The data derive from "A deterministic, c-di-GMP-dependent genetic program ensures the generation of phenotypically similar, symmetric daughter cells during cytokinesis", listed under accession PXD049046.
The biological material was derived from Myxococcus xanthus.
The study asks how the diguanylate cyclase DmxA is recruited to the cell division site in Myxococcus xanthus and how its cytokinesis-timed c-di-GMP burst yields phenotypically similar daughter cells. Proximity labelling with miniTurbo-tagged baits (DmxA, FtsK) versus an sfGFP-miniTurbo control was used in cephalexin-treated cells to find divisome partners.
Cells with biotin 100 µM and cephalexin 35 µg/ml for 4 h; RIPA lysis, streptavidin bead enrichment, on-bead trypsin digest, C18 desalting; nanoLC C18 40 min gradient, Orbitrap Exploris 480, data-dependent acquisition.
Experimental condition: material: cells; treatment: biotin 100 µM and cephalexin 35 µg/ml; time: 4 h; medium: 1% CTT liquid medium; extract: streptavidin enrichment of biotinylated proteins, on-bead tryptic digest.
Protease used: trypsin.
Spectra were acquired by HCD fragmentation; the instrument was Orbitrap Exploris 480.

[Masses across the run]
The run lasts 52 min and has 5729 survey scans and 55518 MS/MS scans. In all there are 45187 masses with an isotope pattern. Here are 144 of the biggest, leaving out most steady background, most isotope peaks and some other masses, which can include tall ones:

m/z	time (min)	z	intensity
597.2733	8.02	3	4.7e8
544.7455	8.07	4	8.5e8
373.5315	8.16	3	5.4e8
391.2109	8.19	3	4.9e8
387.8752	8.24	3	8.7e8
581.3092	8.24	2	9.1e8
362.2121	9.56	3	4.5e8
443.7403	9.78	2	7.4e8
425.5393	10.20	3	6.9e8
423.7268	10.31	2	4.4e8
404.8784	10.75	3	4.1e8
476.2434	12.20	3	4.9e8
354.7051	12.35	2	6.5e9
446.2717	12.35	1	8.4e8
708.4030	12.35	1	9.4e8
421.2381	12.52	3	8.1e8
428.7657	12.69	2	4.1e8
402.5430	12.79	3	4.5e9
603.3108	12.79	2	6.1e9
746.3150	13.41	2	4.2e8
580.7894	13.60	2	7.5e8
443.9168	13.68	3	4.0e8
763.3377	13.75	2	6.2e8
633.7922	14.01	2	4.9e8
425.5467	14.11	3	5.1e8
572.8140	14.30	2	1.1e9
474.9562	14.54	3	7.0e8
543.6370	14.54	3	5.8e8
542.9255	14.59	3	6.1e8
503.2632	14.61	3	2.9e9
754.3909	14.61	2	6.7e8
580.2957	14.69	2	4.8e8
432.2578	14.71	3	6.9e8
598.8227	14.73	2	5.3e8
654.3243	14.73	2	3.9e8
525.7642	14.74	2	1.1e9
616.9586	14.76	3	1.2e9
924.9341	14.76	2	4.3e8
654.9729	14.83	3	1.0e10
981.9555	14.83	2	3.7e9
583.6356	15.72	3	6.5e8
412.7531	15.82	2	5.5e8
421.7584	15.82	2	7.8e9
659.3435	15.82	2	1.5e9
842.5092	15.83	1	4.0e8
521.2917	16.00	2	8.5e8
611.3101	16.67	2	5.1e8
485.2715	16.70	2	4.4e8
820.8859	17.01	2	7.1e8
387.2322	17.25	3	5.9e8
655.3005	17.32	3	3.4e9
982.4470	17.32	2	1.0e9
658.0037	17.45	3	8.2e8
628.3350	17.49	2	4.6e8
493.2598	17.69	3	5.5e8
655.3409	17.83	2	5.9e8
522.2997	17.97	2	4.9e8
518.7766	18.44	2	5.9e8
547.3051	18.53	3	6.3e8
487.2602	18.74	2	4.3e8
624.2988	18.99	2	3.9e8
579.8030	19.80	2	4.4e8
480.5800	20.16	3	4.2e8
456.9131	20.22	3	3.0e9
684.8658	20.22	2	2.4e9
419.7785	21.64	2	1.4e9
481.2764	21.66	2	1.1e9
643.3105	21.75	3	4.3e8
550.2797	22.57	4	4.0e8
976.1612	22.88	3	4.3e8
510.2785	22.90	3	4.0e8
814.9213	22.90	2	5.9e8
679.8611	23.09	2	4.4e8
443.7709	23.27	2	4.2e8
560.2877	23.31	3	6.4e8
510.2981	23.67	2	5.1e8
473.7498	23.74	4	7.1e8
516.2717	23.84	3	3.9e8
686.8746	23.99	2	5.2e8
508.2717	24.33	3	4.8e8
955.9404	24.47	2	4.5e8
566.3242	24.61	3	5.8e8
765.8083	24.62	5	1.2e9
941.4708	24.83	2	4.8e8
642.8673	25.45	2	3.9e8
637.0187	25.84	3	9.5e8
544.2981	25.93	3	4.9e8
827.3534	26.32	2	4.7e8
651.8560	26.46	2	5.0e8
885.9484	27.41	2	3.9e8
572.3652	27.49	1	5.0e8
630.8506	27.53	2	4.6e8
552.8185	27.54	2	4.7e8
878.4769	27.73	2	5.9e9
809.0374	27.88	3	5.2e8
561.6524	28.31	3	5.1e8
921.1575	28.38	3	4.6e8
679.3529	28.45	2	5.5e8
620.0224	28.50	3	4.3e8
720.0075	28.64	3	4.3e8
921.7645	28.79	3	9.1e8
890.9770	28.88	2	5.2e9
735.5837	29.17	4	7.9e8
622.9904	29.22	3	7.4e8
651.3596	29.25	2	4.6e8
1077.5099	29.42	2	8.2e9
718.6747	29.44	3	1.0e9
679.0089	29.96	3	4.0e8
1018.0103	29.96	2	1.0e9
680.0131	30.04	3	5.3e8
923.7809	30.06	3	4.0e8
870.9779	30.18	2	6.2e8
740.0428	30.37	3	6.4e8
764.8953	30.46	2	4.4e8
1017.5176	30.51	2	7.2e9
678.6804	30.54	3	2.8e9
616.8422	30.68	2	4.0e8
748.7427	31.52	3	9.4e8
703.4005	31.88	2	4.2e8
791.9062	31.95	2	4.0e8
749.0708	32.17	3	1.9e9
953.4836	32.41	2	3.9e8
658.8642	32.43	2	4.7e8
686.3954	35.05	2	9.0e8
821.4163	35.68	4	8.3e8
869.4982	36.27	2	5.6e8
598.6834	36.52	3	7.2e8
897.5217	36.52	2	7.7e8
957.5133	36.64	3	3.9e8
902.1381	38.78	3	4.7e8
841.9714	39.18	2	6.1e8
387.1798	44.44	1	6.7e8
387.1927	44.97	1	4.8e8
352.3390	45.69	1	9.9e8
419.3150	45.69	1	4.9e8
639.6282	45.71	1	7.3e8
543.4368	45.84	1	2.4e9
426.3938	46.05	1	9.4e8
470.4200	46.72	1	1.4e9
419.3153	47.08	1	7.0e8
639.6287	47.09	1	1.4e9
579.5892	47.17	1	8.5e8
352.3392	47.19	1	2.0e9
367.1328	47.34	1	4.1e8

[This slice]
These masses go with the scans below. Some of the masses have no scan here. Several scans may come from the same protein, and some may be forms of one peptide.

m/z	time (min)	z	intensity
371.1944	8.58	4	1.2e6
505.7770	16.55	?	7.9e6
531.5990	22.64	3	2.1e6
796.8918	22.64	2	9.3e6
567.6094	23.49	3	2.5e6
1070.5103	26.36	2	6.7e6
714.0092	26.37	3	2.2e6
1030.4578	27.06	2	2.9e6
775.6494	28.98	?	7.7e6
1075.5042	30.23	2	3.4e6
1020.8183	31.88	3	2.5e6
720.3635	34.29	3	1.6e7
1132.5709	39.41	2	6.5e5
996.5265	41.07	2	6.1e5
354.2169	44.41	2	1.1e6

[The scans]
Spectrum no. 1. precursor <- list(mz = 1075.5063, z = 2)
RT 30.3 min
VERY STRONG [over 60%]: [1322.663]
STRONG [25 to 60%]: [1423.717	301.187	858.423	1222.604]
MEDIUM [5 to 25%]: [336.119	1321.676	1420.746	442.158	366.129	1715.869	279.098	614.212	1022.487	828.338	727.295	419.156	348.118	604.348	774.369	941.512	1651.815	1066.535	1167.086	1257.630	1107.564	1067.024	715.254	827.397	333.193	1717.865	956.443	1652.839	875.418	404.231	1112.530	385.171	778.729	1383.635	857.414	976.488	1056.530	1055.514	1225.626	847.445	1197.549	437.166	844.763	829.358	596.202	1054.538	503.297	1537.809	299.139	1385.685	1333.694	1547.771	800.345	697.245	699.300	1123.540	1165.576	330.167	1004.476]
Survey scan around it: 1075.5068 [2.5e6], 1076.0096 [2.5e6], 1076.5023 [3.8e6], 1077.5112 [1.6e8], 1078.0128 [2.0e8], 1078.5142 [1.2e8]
Candidate peptides: {"GDYYDITPGLVEYDTFPGK": "99%"}
Source protein: CENP-V/GFA domain-containing protein (BHS09_27665, A0AAE6G464)
Peak annotations:
* 301.187 = y3
* 827.397 = y7
* 956.443 = y8
* 1055.514 = y9
* 1225.626 = y11
* 1322.663 = y12
* 1423.717 = y13
* 1651.815 = y15
* 336.119 = b3
* 614.212 = b5
* 727.295 = b6
* 828.338 = b7
* 596.202 = b5-H2O
* 699.300 = a6
* 800.345 = a7
* 330.167 = internal DIT

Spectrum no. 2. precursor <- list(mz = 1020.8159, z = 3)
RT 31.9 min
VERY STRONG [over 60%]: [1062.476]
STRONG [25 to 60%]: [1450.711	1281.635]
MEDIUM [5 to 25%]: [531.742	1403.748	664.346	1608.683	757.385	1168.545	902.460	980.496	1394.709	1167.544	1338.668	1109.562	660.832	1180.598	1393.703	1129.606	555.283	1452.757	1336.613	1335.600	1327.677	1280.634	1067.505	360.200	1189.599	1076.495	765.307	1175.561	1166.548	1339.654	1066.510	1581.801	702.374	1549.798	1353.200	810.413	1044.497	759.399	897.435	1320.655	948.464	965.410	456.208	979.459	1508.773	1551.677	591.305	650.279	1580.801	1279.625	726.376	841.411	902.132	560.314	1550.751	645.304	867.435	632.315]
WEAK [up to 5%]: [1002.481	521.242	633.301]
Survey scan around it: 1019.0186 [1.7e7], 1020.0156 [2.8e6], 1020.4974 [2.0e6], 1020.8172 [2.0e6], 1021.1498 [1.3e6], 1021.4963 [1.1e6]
Candidate peptides: {"AHPVYLEGLEATGIGSEC[Carbamidomethyl]IPSLDEMNEK as its M+1 isotope": "99%"}
Source protein: Aromatic amino acid hydroxylase, biopterin-dependent (MXAN_5127, Q1D242)
Peak annotations:
* 521.242 = y4
* 650.279 = y5
* 765.307 = y6
* 1062.476 = y9
* 531.742 = y9(2+)
* 1175.561 = y10
* 1335.600 = y11
* 1551.677 = y13
* 1608.683 = y14
* 810.413 = b7
* 867.435 = b8
* 1109.562 = b10
* 555.283 = b10(2+)
* 1180.598 = b11
* 1281.635 = b12
* 1338.668 = b13
* 726.376 = b14(2+)
* 1508.773 = b15
* 632.315 = b12-H2O(2+)
* 1320.655 = b13-H2O
* 660.832 = b13-H2O(2+)
* 1336.613 = y11 iso1

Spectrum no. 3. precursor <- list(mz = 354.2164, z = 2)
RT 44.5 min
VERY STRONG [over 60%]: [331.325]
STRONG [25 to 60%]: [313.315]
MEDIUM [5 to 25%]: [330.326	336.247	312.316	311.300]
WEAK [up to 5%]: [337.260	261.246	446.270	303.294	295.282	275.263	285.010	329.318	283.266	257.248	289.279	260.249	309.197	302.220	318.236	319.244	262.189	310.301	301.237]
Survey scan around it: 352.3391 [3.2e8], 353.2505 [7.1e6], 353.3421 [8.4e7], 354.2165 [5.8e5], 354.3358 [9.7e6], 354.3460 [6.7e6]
Candidate peptides: no reliable match

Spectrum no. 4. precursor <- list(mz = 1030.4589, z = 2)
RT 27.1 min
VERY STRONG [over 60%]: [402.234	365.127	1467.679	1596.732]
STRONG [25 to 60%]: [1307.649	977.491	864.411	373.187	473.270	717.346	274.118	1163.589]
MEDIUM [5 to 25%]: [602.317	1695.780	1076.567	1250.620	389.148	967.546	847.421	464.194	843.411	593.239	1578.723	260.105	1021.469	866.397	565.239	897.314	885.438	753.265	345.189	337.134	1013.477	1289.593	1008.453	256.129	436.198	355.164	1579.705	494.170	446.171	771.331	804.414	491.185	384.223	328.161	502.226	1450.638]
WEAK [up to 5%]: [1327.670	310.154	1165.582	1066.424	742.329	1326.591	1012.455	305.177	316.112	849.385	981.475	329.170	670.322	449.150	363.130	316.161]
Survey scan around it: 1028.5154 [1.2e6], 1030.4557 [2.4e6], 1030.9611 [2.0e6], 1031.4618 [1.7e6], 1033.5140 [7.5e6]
Candidate peptides: {"GFC[Carbamidomethyl]VEC[Carbamidomethyl]GSSVLFDEAPSAK": "99%"}
Source protein: CENP-V/GFA domain-containing protein (BHS09_27665, A0AAE6G464)
Peak annotations:
* 305.177 = y3
* 402.234 = y4
* 473.270 = y5
* 602.317 = y6
* 717.346 = y7
* 864.411 = y8
* 977.491 = y9
* 1076.567 = y10
* 1163.589 = y11
* 1250.620 = y12
* 1307.649 = y13
* 1467.679 = y14
* 1596.732 = y15
* 1695.780 = y16
* 365.127 = b3
* 464.194 = b4
* 593.239 = b5
* 753.265 = b6
* 897.314 = b8
* 384.223 = y4-H2O
* 1450.638 = y14-NH3
* 1578.723 = y15-H2O
* 1579.705 = y15-NH3
* 337.134 = a3
* 436.198 = a4
* 565.239 = a5
* 1021.469 = precursor-H2O(2+)
* 256.129 = internal APS
* 260.105 = internal C[Carbamidomethyl]V
* 316.112 = internal DEA
* 389.148 = internal C[Carbamidomethyl]VE
* 446.171 = internal VEC[Carbamidomethyl]G

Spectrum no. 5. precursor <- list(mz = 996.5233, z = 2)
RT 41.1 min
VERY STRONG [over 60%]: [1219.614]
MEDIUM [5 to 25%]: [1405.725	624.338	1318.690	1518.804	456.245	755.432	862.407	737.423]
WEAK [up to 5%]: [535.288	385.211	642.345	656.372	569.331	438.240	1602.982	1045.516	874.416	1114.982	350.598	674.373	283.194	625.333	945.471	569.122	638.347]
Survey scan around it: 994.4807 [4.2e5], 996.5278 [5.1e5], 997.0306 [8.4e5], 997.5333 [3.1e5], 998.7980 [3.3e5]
Candidate peptides: {"TLSTALSVPLFGVMDAVDR": "90%"}
Source protein: HAD family hydrolase (BHS09_07560, A0A4Y6B0A4)
Peak annotations:
* 862.407 = y8
* 1219.614 = y11
* 1318.690 = y12
* 1405.725 = y13
* 1518.804 = y14
* 674.373 = b7
* 385.211 = b4-H2O
* 456.245 = b5-H2O
* 569.331 = b6-H2O
* 656.372 = b7-H2O
* 755.432 = b8-H2O

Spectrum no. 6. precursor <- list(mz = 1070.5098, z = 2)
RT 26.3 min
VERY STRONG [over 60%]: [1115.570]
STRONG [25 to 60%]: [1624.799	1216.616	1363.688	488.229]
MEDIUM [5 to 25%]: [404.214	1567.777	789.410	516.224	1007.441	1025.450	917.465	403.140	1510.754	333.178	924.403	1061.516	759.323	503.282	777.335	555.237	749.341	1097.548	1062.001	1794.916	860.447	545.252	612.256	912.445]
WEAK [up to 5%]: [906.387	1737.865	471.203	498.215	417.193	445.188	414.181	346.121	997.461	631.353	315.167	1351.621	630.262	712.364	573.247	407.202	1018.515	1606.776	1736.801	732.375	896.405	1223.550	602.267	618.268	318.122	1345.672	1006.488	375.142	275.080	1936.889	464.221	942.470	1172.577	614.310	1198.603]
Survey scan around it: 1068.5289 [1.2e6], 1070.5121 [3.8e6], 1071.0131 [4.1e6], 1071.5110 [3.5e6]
Candidate peptides: {"AGGC[Carbamidomethyl]GIGGFFTPTGAGTQVAEGK": "99%"}
Source protein: Succinyl-CoA--3-ketoacid-CoA transferase (BHS09_18695, A0A4Y6AIB6)
Peak annotations:
* 333.178 = y3
* 404.214 = y4
* 503.282 = y5
* 789.410 = y8
* 860.447 = y9
* 917.465 = y10
* 1018.515 = y11
* 1115.570 = y12
* 1216.616 = y13
* 1363.688 = y14
* 1510.754 = y15
* 1567.777 = y16
* 1624.799 = y17
* 1794.916 = y19
* 1006.488 = y21(2+)
* 346.121 = b4
* 403.140 = b5
* 516.224 = b6
* 573.247 = b7
* 630.262 = b8
* 777.335 = b9
* 924.403 = b10
* 1025.450 = b11
* 1223.550 = b13
* 1351.621 = b15
* 1736.801 = b19
* 1936.889 = b21
* 315.167 = y3-H2O
* 614.310 = y6-NH3
* 1198.603 = y13-H2O
* 1345.672 = y14-H2O
* 1606.776 = y17-H2O
* 498.215 = b6-H2O
* 555.237 = b7-H2O
* 612.256 = b8-H2O
* 759.323 = b9-H2O
* 906.387 = b10-H2O
* 1007.441 = b11-H2O
* 318.122 = a4
* 375.142 = a5
* 488.229 = a6
* 545.252 = a7
* 749.341 = a9
* 896.405 = a10
* 997.461 = a11
* 1062.001 = precursor-NH3(2+)
* 275.080 = internal GGC[Carbamidomethyl]

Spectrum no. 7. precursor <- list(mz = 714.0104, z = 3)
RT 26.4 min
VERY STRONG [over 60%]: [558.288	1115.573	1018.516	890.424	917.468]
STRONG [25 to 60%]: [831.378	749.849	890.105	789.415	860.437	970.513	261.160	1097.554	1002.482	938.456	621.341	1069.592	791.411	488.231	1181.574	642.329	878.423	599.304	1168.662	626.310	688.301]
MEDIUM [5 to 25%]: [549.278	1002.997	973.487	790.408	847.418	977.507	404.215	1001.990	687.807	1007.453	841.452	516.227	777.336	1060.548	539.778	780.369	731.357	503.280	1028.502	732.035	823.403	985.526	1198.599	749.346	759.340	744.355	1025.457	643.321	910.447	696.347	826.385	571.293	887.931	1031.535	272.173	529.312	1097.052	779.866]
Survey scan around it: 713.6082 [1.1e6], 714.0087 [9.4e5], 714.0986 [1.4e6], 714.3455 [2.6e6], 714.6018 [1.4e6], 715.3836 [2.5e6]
The same neutral mass as scan 6, at another charge and at about the same time. Recurring here: that scan's b11, y4, y5, y8, y9, y10, y11 and y12.
Candidate peptides: {"AGGC[Carbamidomethyl]GIGGFFTPTGAGTQVAEGK": "90%"}
Source protein: Succinyl-CoA--3-ketoacid-CoA transferase (BHS09_18695, A0A4Y6AIB6)
Peak annotations:
* 404.215 = y4
* 503.280 = y5
* 789.415 = y8
* 860.437 = y9
* 917.468 = y10
* 1018.516 = y11
* 1115.573 = y12
* 558.288 = y12(2+)
* 516.227 = b6
* 777.336 = b9
* 1025.457 = b11
* 1097.554 = y12-H2O
* 549.278 = y12-H2O(2+)
* 1198.599 = y13-H2O
* 1007.453 = b11-H2O
* 488.231 = a6
* 749.346 = a9

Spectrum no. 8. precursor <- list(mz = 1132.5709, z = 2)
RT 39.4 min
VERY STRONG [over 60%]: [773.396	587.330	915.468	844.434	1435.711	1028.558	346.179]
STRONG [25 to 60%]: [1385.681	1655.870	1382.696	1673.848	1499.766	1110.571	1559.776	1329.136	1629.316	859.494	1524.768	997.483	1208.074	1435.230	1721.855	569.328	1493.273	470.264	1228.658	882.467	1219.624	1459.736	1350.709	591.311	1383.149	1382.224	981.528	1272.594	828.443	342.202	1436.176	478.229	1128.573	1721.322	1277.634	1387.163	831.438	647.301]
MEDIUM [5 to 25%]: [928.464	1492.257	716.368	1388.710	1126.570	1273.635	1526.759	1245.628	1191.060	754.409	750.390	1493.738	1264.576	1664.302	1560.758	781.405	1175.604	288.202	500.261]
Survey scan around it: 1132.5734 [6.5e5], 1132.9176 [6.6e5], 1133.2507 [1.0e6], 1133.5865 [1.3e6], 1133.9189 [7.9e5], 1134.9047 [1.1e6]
Candidate peptides: no confident match

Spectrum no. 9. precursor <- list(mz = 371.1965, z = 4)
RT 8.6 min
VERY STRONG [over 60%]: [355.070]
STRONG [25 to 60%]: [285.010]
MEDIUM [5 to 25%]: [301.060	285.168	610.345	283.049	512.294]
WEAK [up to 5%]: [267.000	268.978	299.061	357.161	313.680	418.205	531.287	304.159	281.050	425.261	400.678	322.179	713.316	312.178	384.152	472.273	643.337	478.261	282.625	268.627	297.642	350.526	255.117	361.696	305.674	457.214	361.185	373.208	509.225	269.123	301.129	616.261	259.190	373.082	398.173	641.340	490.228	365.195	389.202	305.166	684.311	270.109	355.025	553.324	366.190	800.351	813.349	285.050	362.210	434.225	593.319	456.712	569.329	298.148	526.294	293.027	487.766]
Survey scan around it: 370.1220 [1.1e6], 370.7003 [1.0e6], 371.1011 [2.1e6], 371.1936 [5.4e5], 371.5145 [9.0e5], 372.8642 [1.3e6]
Candidate peptides: unknown

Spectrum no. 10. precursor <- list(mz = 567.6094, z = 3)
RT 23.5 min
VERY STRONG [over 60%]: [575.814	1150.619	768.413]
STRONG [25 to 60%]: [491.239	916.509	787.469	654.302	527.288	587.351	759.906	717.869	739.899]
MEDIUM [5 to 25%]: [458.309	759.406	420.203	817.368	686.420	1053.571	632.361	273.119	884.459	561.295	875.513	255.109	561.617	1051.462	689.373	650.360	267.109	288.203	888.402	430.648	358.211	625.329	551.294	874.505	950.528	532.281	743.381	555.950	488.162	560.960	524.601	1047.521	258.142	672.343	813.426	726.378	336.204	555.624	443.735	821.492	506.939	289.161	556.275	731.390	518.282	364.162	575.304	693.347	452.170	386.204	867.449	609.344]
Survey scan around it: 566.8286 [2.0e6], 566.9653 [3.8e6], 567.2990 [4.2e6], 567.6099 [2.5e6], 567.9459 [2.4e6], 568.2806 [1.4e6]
Candidate peptides: {"TNVVHVYAYYAMNR": "99%"}
Source protein: HAD family hydrolase (BHS09_07560, A0A4Y6B0A4)
Peak annotations:
* 289.161 = y2
* 420.203 = y3
* 491.239 = y4
* 654.302 = y5
* 817.368 = y6
* 888.402 = y7
* 1051.462 = y8
* 551.294 = b5
* 650.360 = b6
* 813.426 = b7
* 884.459 = b8
* 1047.521 = b9
* 632.361 = b6-H2O
* 561.617 = precursor-H2O(3+)
* 336.204 = internal VVH
Probable second peptide in the scan: YGTNLPHETVEAVLR, 3+, precursor 566.96. Ions: y2 288.203, y4 458.309, y5 587.351, y6 686.420, y7 787.469, y8 916.509, y9 1053.571, y10 1150.619

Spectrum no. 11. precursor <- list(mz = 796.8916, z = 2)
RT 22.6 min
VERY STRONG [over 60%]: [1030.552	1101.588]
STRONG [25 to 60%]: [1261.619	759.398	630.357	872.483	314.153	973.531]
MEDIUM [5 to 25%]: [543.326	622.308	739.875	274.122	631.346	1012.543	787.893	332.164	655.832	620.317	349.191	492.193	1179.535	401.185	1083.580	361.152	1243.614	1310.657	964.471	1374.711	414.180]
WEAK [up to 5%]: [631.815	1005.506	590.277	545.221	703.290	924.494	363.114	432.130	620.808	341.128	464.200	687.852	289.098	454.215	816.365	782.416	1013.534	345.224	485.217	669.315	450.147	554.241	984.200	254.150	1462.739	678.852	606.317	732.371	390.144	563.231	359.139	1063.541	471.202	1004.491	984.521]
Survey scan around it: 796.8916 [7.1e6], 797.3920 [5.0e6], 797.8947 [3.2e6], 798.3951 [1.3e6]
Candidate peptides: {"MSIC[Carbamidomethyl]AGTLESPTGIR": "99%"}
Source protein: CENP-V/GFA domain-containing protein (BHS09_27665, A0AAE6G464)
Peak annotations:
* 345.224 = y3
* 543.326 = y5
* 630.357 = y6
* 759.398 = y7
* 872.483 = y8
* 973.531 = y9
* 1030.552 = y10
* 1101.588 = y11
* 1261.619 = y12
* 1374.711 = y13
* 687.852 = y13(2+)
* 332.164 = b3
* 492.193 = b4
* 563.231 = b5
* 1012.543 = y10-H2O
* 1013.534 = y10-NH3
* 1083.580 = y11-H2O
* 1243.614 = y12-H2O
* 622.308 = y12-H2O(2+)
* 678.852 = y13-H2O(2+)
* 314.153 = b3-H2O
* 545.221 = b5-H2O
* 703.290 = b7-H2O
* 464.200 = a4
* 787.893 = precursor-H2O(2+)
* 274.122 = internal IC[Carbamidomethyl]
* 289.098 = internal C[Carbamidomethyl]AG
* 361.152 = internal SIC[Carbamidomethyl]
* 390.144 = internal C[Carbamidomethyl]AGT

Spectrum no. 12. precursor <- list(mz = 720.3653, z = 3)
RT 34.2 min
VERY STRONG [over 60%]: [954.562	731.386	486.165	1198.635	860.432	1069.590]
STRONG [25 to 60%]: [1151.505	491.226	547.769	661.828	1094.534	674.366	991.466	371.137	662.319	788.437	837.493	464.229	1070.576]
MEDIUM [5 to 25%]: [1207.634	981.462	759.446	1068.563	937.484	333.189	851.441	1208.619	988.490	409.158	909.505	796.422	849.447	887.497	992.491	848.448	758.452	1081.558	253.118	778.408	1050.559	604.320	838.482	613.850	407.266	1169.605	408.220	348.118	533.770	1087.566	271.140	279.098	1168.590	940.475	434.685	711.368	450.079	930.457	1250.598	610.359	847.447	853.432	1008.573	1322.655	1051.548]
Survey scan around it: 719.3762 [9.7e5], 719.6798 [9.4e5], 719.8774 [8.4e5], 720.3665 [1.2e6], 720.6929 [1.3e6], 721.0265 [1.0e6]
Candidate peptides: {"EVAPGLGTALVC[Carbamidomethyl]MEGPIMASR": "90%"}
Source protein: Aromatic amino acid hydroxylase, biopterin-dependent (MXAN_5127, Q1D242)
Peak annotations:
* 333.189 = y3
* 464.229 = y4
* 674.366 = y6
* 731.386 = y7
* 860.432 = y8
* 991.466 = y9
* 1151.505 = y10
* 853.432 = y16(2+)
* 930.457 = y18(2+)
* 796.422 = b9
* 909.505 = b10
* 1008.573 = b11
* 1168.590 = b12
* 778.408 = b9-H2O

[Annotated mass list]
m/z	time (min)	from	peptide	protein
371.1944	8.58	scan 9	not assigned	-
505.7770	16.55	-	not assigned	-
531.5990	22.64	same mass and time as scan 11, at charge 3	MSIC[Carbamidomethyl]AGTLESPTGIR	CENP-V/GFA domain-containing protein (A0AAE6G464)
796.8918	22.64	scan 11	MSIC[Carbamidomethyl]AGTLESPTGIR	CENP-V/GFA domain-containing protein (A0AAE6G464)
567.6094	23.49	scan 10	TNVVHVYAYYAMNR	HAD family hydrolase (A0A4Y6B0A4)
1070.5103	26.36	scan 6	AGGC[Carbamidomethyl]GIGGFFTPTGAGTQVAEGK	Succinyl-CoA--3-ketoacid-CoA transferase (A0A4Y6AIB6)
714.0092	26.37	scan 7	AGGC[Carbamidomethyl]GIGGFFTPTGAGTQVAEGK	Succinyl-CoA--3-ketoacid-CoA transferase (A0A4Y6AIB6)
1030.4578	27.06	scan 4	GFC[Carbamidomethyl]VEC[Carbamidomethyl]GSSVLFDEAPSAK	CENP-V/GFA domain-containing protein (A0AAE6G464)
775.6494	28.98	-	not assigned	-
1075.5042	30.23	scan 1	GDYYDITPGLVEYDTFPGK	CENP-V/GFA domain-containing protein (A0AAE6G464)
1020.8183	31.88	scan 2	AHPVYLEGLEATGIGSEC[Carbamidomethyl]IPSLDEMNEK as its M+1 isotope	Aromatic amino acid hydroxylase, biopterin-dependent (Q1D242)
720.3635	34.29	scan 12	EVAPGLGTALVC[Carbamidomethyl]MEGPIMASR	Aromatic amino acid hydroxylase, biopterin-dependent (Q1D242)
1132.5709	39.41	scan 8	not assigned	-
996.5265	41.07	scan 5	TLSTALSVPLFGVMDAVDR	HAD family hydrolase (A0A4Y6B0A4)
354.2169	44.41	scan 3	not assigned	-

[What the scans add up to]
- Scans 1, 4 and 11: 3 peptides of CENP-V/GFA domain-containing protein (BHS09_27665, A0AAE6G464). These scans cover residues 70-103 and 114-132 of its 132 residues.
- Scans 2 and 12: 2 peptides of Aromatic amino acid hydroxylase, biopterin-dependent (MXAN_5127, Q1D242). These scans cover residues 52-79 and 338-358 of its 525 residues.
- Scans 5 and 10: 2 peptides of HAD family hydrolase (BHS09_07560, A0A4Y6B0A4). These scans cover residues 17-30 and 40-58 of its 221 residues.